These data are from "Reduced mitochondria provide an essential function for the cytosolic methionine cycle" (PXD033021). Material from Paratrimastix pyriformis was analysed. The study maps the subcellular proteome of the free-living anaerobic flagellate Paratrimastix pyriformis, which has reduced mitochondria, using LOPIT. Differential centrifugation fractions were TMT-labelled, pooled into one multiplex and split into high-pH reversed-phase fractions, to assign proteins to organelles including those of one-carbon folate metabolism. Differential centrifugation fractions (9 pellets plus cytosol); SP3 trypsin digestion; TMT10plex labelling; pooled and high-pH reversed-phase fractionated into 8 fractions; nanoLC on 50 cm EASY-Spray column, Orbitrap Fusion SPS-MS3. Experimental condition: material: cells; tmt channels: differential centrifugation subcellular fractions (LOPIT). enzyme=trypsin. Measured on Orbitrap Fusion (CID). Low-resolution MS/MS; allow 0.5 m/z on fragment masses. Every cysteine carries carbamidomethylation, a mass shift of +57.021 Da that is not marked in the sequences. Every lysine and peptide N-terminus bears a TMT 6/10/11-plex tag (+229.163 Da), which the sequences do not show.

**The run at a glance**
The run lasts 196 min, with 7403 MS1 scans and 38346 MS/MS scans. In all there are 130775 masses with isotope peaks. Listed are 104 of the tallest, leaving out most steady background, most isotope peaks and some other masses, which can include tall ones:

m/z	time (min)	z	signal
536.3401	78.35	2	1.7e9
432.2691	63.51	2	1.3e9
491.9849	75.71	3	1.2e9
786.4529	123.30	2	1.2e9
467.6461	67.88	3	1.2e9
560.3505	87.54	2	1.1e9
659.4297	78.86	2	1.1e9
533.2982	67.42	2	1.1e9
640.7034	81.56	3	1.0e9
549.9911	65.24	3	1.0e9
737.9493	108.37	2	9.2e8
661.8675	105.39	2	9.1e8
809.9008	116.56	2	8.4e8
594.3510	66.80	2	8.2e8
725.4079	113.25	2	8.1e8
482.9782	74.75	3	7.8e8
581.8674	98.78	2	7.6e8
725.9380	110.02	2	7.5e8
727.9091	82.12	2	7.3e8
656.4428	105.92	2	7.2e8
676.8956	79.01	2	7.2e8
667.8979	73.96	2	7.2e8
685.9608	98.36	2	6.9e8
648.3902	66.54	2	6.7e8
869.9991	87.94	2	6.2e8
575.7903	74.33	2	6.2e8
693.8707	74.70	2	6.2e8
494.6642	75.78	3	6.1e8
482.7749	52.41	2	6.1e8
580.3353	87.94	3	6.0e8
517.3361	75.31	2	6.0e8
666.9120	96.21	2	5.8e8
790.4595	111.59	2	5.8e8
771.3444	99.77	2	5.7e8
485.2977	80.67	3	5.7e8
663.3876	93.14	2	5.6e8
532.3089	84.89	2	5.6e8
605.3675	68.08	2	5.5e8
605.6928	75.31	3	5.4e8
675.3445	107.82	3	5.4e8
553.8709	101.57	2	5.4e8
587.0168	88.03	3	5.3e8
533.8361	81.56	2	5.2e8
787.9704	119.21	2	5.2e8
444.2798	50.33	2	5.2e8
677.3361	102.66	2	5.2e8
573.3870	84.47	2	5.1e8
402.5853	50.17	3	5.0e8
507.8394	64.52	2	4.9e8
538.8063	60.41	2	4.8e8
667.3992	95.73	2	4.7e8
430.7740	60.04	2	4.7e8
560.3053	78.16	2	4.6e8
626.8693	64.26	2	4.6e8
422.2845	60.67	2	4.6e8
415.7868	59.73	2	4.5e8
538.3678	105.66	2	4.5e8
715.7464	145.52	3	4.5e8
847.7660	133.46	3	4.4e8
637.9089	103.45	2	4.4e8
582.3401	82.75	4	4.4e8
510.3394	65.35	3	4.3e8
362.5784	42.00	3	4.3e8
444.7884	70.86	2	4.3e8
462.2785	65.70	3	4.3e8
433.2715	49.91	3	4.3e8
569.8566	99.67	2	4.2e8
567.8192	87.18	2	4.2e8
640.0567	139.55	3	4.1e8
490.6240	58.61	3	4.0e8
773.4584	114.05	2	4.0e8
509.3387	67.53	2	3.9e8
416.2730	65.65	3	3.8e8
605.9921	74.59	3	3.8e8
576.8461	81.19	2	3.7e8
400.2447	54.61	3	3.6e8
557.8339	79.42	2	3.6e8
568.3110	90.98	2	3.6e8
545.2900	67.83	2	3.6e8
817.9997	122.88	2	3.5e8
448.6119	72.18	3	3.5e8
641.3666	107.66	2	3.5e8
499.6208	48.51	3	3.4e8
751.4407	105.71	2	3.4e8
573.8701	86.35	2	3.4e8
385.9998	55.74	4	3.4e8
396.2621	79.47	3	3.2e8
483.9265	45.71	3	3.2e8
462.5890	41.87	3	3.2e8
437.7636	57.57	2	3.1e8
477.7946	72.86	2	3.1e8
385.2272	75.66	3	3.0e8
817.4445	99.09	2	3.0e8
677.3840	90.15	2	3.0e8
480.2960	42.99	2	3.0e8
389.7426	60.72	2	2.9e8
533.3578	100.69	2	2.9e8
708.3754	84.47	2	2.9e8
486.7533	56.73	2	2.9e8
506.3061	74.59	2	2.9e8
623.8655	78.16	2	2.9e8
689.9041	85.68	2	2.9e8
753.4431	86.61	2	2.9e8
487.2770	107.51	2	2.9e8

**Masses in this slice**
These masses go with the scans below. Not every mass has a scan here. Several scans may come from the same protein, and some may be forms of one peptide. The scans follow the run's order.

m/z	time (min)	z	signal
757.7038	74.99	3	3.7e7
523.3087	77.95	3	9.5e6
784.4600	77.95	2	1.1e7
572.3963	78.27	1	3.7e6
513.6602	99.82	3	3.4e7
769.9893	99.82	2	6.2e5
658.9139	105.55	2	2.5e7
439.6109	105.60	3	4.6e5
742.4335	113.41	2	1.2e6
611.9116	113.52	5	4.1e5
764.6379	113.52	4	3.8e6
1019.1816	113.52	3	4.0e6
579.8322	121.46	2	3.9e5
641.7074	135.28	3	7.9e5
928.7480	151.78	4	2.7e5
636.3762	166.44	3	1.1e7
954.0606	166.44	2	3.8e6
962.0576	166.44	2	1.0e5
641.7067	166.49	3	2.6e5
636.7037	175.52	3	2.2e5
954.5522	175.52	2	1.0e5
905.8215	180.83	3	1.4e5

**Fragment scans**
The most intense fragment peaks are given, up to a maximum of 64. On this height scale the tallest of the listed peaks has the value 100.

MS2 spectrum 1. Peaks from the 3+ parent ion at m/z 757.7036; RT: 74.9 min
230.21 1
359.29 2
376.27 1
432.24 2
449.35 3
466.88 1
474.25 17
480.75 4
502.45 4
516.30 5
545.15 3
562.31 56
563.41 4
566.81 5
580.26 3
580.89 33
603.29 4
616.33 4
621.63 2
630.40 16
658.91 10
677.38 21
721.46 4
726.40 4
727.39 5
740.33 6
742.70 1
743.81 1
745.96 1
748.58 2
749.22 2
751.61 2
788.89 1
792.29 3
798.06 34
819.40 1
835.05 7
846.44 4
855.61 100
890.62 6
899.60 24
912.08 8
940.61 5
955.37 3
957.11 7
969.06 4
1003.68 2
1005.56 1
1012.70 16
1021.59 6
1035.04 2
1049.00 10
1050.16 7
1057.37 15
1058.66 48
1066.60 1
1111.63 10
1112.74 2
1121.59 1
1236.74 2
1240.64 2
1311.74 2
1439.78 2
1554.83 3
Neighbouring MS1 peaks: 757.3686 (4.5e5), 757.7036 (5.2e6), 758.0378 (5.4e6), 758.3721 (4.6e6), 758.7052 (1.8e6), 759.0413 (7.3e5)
Marked peaks: 449.35 -> y4, 562.31 -> y5, 677.38 -> y6, 792.29 -> y7, 955.37 -> y8, 1012.70 -> y9, 1111.63 -> y10, 1240.64 -> y11, 835.05 -> y13++, 899.60 -> y14++, 957.11 -> y15++, 359.29 -> b1, 474.25 -> b2, 603.29 -> b3, 480.75 -> b4++, 516.30 -> b5++, 580.89 -> b6++, 630.40 -> b7++, 658.91 -> b8++, 740.33 -> b9++, 798.06 -> b10++, 855.61 -> b11++, 912.08 -> b12++, 940.61 -> b13++, 969.06 -> b14++, 1049.00 -> b15++, 432.24 -> y4-NH3, 890.62 -> y14-H2O++, 846.44 -> b11-H2O++, 1003.68 -> a5, 563.41 -> y5 isotope, 1112.74 -> y10 isotope
Top hit: EDEKAEVGYDDIGGCR
Match confidence: 0.99
Runners-up: none found
Source protein: Cell division control protein 48 E (PAPYR_6990, A0ABQ8UE22)

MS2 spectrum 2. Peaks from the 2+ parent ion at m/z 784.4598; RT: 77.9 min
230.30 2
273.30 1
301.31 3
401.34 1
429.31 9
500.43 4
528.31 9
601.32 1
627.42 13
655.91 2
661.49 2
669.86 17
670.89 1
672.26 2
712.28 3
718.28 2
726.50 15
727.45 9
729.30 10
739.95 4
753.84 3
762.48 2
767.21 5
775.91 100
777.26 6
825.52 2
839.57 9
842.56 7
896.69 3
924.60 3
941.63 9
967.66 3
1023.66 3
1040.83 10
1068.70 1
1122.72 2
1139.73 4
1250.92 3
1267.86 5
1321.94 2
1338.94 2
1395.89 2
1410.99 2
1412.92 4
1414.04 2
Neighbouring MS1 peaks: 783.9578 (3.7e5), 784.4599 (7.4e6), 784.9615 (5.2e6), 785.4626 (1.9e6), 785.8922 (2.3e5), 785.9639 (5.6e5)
Marked peaks: 230.30 -> y2, 601.32 -> y5, 729.30 -> y7, 842.56 -> y8, 941.63 -> y9, 1040.83 -> y10, 1139.73 -> y11, 1267.86 -> y12, 301.31 -> b1, 429.31 -> b2, 528.31 -> b3, 627.42 -> b4, 726.50 -> b5, 839.57 -> b6, 896.69 -> b7, 967.66 -> b8, 1068.70 -> b9, 1338.94 -> b11, 669.86 -> b11++, 712.28 -> y7-NH3, 825.52 -> y8-NH3, 924.60 -> y9-NH3, 1023.66 -> y10-NH3, 1250.92 -> y12-NH3, 1321.94 -> b11-NH3, 273.30 -> a1, 401.34 -> a2, 775.91 -> parent-H2O++
Top hit: AQVVVIGATNRPN
Match confidence: 0.99
Runners-up: none found
Source protein: Cell division control protein 48 E (PAPYR_6990, A0ABQ8UE22)

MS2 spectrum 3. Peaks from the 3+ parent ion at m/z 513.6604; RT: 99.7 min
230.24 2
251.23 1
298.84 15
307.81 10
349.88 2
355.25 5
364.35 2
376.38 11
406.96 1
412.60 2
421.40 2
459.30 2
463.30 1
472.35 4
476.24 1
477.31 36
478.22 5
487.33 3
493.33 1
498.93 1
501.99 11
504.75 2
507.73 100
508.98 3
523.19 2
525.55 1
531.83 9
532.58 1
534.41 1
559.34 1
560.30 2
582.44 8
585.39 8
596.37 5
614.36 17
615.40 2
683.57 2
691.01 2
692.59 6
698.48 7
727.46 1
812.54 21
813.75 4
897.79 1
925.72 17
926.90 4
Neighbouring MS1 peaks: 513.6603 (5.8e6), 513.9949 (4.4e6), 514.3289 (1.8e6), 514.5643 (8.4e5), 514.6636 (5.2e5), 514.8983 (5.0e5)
Marked peaks: 376.38 -> y1, 477.31 -> y2, 614.36 -> y3, 307.81 -> y3++, 727.46 -> y4, 364.35 -> y4++, 421.40 -> y5++, 472.35 -> b2, 585.39 -> b3, 698.48 -> b4, 812.54 -> b5, 925.72 -> b6, 531.83 -> b7++, 582.44 -> b8++, 459.30 -> y2-H2O, 596.37 -> y3-H2O, 355.25 -> y4-H2O++, 507.73 -> parent-H2O+++, 478.22 -> y2 isotope, 615.40 -> y3 isotope, 926.90 -> b6 isotope
Top hit: LEILNIHTK
Match confidence: 0.99
Runners-up: none found
Source protein: Cell division control protein 48 E (PAPYR_6990, A0ABQ8UE22)

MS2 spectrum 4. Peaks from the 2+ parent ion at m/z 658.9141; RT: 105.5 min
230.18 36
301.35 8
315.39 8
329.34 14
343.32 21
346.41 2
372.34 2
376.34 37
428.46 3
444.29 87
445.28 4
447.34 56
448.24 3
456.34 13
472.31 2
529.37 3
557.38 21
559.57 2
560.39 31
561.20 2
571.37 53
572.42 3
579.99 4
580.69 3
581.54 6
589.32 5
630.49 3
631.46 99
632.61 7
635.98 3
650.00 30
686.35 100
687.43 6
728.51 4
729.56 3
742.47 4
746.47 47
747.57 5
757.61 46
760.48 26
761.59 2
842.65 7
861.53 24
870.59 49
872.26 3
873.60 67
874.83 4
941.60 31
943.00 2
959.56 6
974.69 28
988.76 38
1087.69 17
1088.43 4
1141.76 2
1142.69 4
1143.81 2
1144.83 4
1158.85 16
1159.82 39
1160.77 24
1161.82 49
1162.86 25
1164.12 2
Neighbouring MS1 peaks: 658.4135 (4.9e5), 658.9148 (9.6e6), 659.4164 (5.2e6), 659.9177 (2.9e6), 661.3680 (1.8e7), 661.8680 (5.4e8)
Marked peaks: 376.34 -> y1, 447.34 -> y2, 560.39 -> y3, 631.46 -> y4, 760.48 -> y5, 873.60 -> y6, 988.76 -> y7, 329.34 -> b1, 444.29 -> b2, 557.38 -> b3, 686.35 -> b4, 870.59 -> b6, 941.60 -> b7, 742.47 -> y5-H2O, 301.35 -> a1, 529.37 -> a3, 650.00 -> parent-H2O++, 445.28 -> b2 isotope, 448.24 -> y2 isotope, 561.20 -> y3 isotope, 632.61 -> y4 isotope, 687.43 -> b4 isotope, 761.59 -> y5 isotope
Top hit: VDLEAIAK
Match confidence: 0.99
Runners-up: none found
Source protein: Cell division control protein 48 E (PAPYR_6990, A0ABQ8UE22)

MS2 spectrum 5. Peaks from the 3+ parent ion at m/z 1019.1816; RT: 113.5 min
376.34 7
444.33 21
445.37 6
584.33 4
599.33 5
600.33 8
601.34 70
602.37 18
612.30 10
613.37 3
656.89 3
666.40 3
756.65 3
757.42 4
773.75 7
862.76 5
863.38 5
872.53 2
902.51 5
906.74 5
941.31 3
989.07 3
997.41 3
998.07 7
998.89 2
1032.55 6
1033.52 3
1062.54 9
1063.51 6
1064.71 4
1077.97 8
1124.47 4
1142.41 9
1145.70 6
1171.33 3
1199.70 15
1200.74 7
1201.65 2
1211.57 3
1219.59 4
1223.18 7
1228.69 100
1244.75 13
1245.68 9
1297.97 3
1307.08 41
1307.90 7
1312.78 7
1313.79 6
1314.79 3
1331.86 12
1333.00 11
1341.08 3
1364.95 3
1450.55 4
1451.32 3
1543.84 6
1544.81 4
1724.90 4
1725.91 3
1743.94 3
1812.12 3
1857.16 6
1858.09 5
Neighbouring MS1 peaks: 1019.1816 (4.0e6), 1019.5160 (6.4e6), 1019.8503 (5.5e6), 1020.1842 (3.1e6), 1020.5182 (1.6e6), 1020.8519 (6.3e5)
Marked peaks: 376.34 -> y1, 601.34 -> y3, 902.51 -> y6, 1062.54 -> y7, 1199.70 -> y8, 1312.78 -> y9, 656.89 -> y9++, 1724.90 -> y13, 1812.12 -> y14, 906.74 -> y14++, 1307.08 -> y21++, 444.33 -> b2, 612.30 -> b4, 1032.55 -> b7, 1145.70 -> b8, 1244.75 -> b9, 1331.86 -> b10, 1543.84 -> b12, 1743.94 -> b14, 1857.16 -> b15, 1142.41 -> b18++, 445.37 -> b2 isotope, 602.37 -> y3 isotope, 613.37 -> b4 isotope, 1033.52 -> b7 isotope, 1063.51 -> y7 isotope, 1200.74 -> y8 isotope, 1245.68 -> b9 isotope, 1333.00 -> b10 isotope, 1544.81 -> b12 isotope, 1725.91 -> y13 isotope, 1858.09 -> b15 isotope
Top hit: VDPAPYCIVSPDTVIHCEGDPQK
Match confidence: 0.99
Runners-up: none found
Source protein: Cell division control protein 48 E (PAPYR_6990, A0ABQ8UE22)

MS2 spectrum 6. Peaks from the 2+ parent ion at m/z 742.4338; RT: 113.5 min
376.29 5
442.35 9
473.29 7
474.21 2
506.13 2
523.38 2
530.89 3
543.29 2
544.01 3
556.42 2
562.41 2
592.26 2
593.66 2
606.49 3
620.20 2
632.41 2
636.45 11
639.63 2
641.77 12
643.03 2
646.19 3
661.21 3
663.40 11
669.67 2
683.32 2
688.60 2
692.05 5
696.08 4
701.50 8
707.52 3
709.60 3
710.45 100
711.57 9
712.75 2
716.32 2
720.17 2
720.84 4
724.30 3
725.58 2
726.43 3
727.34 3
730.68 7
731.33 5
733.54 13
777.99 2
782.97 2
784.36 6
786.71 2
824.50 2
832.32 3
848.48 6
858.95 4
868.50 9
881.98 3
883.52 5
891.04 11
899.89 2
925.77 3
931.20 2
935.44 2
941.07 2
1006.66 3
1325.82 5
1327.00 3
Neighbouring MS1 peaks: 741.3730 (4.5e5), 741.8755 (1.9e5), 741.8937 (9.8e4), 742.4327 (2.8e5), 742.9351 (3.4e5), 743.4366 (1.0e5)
Marked peaks: 376.29 -> y1, 523.38 -> y2, 636.45 -> y3, 1006.66 -> y7, 848.48 -> b6
Top hit: TM(ox)AALDLFK
Match confidence: 0.90
Runners-up: none found
Source protein: Cell division control protein 48 E (PAPYR_6990, A0ABQ8UE22)

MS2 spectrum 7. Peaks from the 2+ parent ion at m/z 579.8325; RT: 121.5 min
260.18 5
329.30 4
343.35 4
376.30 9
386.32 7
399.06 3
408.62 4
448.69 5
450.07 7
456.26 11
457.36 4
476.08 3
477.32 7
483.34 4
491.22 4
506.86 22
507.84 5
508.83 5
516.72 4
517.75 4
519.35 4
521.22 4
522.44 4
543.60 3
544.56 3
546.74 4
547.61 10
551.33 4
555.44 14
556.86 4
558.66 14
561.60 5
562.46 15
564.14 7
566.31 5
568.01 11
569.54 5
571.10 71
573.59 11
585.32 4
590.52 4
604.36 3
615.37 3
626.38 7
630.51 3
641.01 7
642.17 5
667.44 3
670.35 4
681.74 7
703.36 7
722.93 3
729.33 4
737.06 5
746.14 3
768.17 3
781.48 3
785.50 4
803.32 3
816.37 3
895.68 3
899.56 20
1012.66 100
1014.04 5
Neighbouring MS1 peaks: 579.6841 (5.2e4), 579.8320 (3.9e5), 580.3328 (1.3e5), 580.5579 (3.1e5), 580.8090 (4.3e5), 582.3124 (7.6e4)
Marked peaks: 260.18 -> y2, 604.36 -> y5, 703.36 -> y6, 816.37 -> y7, 343.35 -> b1, 456.26 -> b2, 555.44 -> b3, 785.50 -> b5, 899.56 -> b6, 1012.66 -> b7, 571.10 -> parent-H2O++, 457.36 -> b2 isotope
Top hit: LLVDDNLQ
Match confidence: 0.99
Runners-up: none found
Source protein: Cell division control protein 48 E (PAPYR_6990, A0ABQ8UE22)

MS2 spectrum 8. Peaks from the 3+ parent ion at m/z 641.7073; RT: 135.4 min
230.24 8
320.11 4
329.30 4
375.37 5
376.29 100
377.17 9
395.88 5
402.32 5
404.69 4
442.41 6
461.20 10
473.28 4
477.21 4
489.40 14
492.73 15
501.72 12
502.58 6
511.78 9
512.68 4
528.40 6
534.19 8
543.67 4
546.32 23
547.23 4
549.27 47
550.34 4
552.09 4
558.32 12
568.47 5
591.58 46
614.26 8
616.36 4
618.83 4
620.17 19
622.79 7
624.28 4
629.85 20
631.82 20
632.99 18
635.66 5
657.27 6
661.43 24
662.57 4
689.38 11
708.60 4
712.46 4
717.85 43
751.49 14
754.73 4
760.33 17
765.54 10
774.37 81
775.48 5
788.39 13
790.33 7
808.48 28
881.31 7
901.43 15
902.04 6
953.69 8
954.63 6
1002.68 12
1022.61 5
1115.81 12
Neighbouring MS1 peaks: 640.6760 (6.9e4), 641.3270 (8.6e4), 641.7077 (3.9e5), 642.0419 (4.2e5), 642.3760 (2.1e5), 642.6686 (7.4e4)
Marked peaks: 376.29 -> y1, 489.40 -> y2, 546.32 -> y3, 661.43 -> y4, 808.48 -> y5, 461.20 -> y6++, 1022.61 -> y7, 511.78 -> y7++, 568.47 -> y8++, 788.39 -> b5, 901.43 -> b6, 1002.68 -> b7, 501.72 -> b7++, 1115.81 -> b8, 558.32 -> b8++, 631.82 -> b9++, 717.85 -> b11++, 774.37 -> b12++, 528.40 -> y3-H2O, 492.73 -> b7-H2O++, 549.27 -> b8-H2O++, 765.54 -> b12-H2O++, 377.17 -> y1 isotope, 547.23 -> y3 isotope, 662.57 -> y4 isotope
Top hit: IVSQMLTLM(ox)DGIK
Match confidence: 0.99
Runners-up: none found
Source protein: Cell division control protein 48 E (PAPYR_6990, A0ABQ8UE22)

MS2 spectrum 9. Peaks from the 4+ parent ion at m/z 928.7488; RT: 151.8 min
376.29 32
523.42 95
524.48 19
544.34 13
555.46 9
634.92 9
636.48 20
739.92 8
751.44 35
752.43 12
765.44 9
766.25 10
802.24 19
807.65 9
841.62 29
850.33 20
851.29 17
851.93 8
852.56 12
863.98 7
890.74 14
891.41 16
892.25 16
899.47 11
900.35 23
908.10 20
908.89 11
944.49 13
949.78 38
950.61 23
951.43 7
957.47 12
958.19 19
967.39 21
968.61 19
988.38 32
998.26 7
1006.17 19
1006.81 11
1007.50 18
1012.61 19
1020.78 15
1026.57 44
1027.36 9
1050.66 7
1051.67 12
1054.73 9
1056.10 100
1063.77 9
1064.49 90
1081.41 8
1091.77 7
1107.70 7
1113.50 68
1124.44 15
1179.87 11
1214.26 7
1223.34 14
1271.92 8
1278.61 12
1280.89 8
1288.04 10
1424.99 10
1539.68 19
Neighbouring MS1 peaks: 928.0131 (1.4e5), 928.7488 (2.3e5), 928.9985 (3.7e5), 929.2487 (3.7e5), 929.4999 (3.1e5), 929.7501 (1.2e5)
Compared with scan 6, the neutral mass is about 2228.11 Da heavier. The peaks in common include scan 6's y1, y2 and y3.
Marked peaks: 376.29 -> y1, 523.42 -> y2, 636.48 -> y3, 751.44 -> y4, 802.24 -> y12++, 851.93 -> y13++, 908.10 -> y14++, 957.47 -> y15++, 1007.50 -> y16++, 1050.66 -> y17++, 1107.70 -> y18++, 555.46 -> b3, 899.47 -> b6, 1012.61 -> b7, 949.78 -> b15++, 1006.17 -> b16++, 1424.99 -> b24++, 998.26 -> y16-H2O++, 524.48 -> y2 isotope, 752.43 -> y4 isotope
Top hit: LLVDDNLQQDDNSVVLVHPNTM(ox)AALDLFK
Match confidence: 0.99
Runners-up: none found
Source protein: Cell division control protein 48 E (PAPYR_6990, A0ABQ8UE22)

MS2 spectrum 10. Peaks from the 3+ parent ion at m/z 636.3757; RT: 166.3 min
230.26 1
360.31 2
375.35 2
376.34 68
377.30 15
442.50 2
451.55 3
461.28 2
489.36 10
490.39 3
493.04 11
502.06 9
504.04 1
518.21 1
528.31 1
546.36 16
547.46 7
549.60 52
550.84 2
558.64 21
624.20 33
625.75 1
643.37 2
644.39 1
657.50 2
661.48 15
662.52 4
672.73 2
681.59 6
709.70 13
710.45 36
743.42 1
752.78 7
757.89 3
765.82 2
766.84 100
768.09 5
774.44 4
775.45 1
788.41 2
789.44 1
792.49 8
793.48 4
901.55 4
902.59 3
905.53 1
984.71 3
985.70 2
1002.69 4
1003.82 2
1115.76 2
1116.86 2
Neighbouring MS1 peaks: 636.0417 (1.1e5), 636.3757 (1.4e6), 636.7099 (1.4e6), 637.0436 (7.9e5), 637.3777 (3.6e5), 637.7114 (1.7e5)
Compared with scan 8, this peptide measures about 15.99 Da lighter. Shared peaks include that scan's b6, b7, b7++, b8++, y1, y2, y3 and y4. Shifted by that mass, divided by the ion's charge: that scan's b9++ to 624.20, b11++ to 709.70, b12++ to 766.84, y5 to 792.49.
Marked peaks: 376.34 -> y1, 489.36 -> y2, 546.36 -> y3, 661.48 -> y4, 792.49 -> y5, 905.53 -> y6, 657.50 -> b4, 788.41 -> b5, 901.55 -> b6, 451.55 -> b6++, 1002.69 -> b7, 502.06 -> b7++, 558.64 -> b8++, 624.20 -> b9++, 709.70 -> b11++, 766.84 -> b12++, 984.71 -> b7-H2O, 493.04 -> b7-H2O++, 549.60 -> b8-H2O++, 377.30 -> y1 isotope, 490.39 -> y2 isotope, 547.46 -> y3 isotope, 662.52 -> y4 isotope, 789.44 -> b5 isotope, 793.48 -> y5 isotope, 985.70 -> b7-H2O isotope, 1003.82 -> b7 isotope
Top hit: IVSQMLTLMDGIK
Match confidence: 0.99
Runners-up: none found
Source protein: Cell division control protein 48 E (PAPYR_6990, A0ABQ8UE22)

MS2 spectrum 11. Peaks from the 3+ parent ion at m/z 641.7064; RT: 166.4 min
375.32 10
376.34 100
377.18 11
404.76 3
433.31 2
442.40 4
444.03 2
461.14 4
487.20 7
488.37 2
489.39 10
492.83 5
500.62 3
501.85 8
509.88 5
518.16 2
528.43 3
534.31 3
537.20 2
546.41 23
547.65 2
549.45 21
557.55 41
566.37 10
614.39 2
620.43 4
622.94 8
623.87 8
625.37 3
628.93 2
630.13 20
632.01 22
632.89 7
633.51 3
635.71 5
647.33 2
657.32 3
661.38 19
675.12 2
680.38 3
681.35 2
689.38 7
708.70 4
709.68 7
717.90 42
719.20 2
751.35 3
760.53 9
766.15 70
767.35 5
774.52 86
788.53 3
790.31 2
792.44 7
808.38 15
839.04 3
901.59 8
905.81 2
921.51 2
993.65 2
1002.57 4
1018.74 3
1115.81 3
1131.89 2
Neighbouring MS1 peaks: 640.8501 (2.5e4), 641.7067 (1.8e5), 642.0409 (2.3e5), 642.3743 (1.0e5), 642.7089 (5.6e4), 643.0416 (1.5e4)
The same precursor as scan 8, but 31 min later. The peaks in common include scan 8's b9++, b11++, b12++, y1, y2, y3, y4 and y5.
Marked peaks: 376.34 -> y1, 489.39 -> y2, 546.41 -> y3, 661.38 -> y4, 808.38 -> y5, 404.76 -> y5++, 921.51 -> y6, 788.53 -> b5, 901.59 -> b6, 1002.57 -> b7, 501.85 -> b7++, 1115.81 -> b8, 632.01 -> b9++, 717.90 -> b11++, 774.52 -> b12++, 528.43 -> y3-H2O, 492.83 -> b7-H2O++, 549.45 -> b8-H2O++, 622.94 -> b9-H2O++, 680.38 -> b10-H2O++, 760.53 -> a5, 377.18 -> y1 isotope
Top hit: IVSQMLTLM(ox)DGIK
Match confidence: 0.99
Runners-up: none found
Source protein: Cell division control protein 48 E (PAPYR_6990, A0ABQ8UE22)

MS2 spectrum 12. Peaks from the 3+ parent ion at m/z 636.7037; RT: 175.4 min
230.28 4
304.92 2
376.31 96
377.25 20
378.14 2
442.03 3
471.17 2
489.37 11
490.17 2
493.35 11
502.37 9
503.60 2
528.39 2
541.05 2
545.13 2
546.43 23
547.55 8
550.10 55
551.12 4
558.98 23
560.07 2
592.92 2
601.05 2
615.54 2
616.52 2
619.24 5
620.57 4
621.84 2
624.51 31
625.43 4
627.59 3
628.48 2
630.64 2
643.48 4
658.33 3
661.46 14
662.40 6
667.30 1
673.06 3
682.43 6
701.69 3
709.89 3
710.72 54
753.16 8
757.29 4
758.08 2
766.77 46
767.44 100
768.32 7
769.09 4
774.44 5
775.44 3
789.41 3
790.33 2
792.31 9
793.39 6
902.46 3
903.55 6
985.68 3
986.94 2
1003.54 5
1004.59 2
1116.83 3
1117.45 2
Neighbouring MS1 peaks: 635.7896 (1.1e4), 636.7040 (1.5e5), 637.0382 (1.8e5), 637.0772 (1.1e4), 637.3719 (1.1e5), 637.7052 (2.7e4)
Against scan 10, this peptide measures about 0.98 Da heavier. The peaks in common include that scan's b8++, b9++, b12++, y1, y2, y3, y4 and y5.
Marked peaks: 376.31 -> y1, 489.37 -> y2, 546.43 -> y3, 661.46 -> y4, 792.31 -> y5, 658.33 -> b4, 789.41 -> b5, 902.46 -> b6, 1003.54 -> b7, 502.37 -> b7++, 558.98 -> b8++, 624.51 -> b9++, 710.72 -> b11++, 766.77 -> b12++, 643.48 -> y4-H2O, 493.35 -> b7-H2O++, 550.10 -> b8-H2O++, 377.25 -> y1 isotope, 490.17 -> y2 isotope, 547.55 -> y3 isotope, 662.40 -> y4 isotope, 793.39 -> y5 isotope, 1004.59 -> b7 isotope
Top hit: IVSQ(deam)MLTLMDGIK
Match confidence: 0.95
Runners-up: none found
Source protein: Cell division control protein 48 E (PAPYR_6990, A0ABQ8UE22)

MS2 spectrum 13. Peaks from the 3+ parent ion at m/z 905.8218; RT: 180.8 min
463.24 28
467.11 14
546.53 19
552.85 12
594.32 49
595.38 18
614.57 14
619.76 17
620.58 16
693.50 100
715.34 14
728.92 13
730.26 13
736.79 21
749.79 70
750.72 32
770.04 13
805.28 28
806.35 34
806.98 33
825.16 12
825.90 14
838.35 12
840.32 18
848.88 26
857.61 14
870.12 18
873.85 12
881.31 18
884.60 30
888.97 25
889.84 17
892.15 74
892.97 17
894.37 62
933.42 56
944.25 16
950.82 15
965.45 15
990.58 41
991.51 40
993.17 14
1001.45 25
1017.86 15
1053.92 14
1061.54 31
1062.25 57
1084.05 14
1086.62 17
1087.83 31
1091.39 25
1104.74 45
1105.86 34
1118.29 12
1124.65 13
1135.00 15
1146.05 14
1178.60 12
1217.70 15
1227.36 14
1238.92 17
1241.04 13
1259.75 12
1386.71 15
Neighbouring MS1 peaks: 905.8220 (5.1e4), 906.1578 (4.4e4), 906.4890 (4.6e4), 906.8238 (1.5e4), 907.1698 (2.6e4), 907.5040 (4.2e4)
Marked peaks: 463.24 -> y2, 594.32 -> y3, 933.42 -> y6, 990.58 -> y7, 1104.74 -> y8, 552.85 -> y8++, 1217.70 -> y9, 950.82 -> y15++, 1001.45 -> y16++, 715.34 -> b5, 944.25 -> b8, 1091.39 -> b9, 619.76 -> b10++, 693.50 -> b11++, 749.79 -> b12++, 806.35 -> b13++, 892.15 -> b15++, 1061.54 -> b18++, 1086.62 -> y8-H2O, 595.38 -> y3 isotope, 1105.86 -> y8 isotope
Top hit: AVAN(deam)ETGAFFFLINGPEIMSK
Match confidence: 0.90
Runners-up: none found
Source protein: Cell division control protein 48 E (PAPYR_6990, A0ABQ8UE22)

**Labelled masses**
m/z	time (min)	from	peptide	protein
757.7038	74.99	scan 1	EDEKAEVGYDDIGGCR	Cell division control protein 48 E (A0ABQ8UE22)
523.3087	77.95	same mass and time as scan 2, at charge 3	AQVVVIGATNRPN	Cell division control protein 48 E (A0ABQ8UE22)
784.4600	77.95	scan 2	AQVVVIGATNRPN	Cell division control protein 48 E (A0ABQ8UE22)
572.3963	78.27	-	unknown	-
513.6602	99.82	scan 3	LEILNIHTK	Cell division control protein 48 E (A0ABQ8UE22)
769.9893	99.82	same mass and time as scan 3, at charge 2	LEILNIHTK	Cell division control protein 48 E (A0ABQ8UE22)
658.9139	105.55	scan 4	VDLEAIAK	Cell division control protein 48 E (A0ABQ8UE22)
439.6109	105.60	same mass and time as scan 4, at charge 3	VDLEAIAK	Cell division control protein 48 E (A0ABQ8UE22)
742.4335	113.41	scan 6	TM(ox)AALDLFK	Cell division control protein 48 E (A0ABQ8UE22)
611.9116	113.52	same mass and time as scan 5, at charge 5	VDPAPYCIVSPDTVIHCEGDPQK	Cell division control protein 48 E (A0ABQ8UE22)
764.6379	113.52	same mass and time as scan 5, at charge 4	VDPAPYCIVSPDTVIHCEGDPQK	Cell division control protein 48 E (A0ABQ8UE22)
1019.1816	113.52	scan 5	VDPAPYCIVSPDTVIHCEGDPQK	Cell division control protein 48 E (A0ABQ8UE22)
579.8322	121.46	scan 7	LLVDDNLQ	Cell division control protein 48 E (A0ABQ8UE22)
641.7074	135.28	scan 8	IVSQMLTLM(ox)DGIK	Cell division control protein 48 E (A0ABQ8UE22)
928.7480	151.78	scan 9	LLVDDNLQQDDNSVVLVHPNTM(ox)AALDLFK	Cell division control protein 48 E (A0ABQ8UE22)
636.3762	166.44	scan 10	IVSQMLTLMDGIK	Cell division control protein 48 E (A0ABQ8UE22)
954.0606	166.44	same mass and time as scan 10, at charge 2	IVSQMLTLMDGIK	Cell division control protein 48 E (A0ABQ8UE22)
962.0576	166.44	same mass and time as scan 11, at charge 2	IVSQMLTLM(ox)DGIK	Cell division control protein 48 E (A0ABQ8UE22)
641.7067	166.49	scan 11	IVSQMLTLM(ox)DGIK	Cell division control protein 48 E (A0ABQ8UE22)
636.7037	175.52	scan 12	IVSQ(deam)MLTLMDGIK	Cell division control protein 48 E (A0ABQ8UE22)
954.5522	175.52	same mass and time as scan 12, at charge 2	IVSQ(deam)MLTLMDGIK	Cell division control protein 48 E (A0ABQ8UE22)
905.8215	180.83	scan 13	AVAN(deam)ETGAFFFLINGPEIMSK	Cell division control protein 48 E (A0ABQ8UE22)

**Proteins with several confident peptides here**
- Scans 1, 2, 3, 4, 5, 6, 7, 8, 9, 10, 11, 12 and 13: 10 peptides of Cell division control protein 48 E (PAPYR_6990, A0ABQ8UE22). These scans cover residues 94-122, 237-259, 261-276, 323-343, 390-402, 405-417, 444-452 and 460-467 of its 864 residues.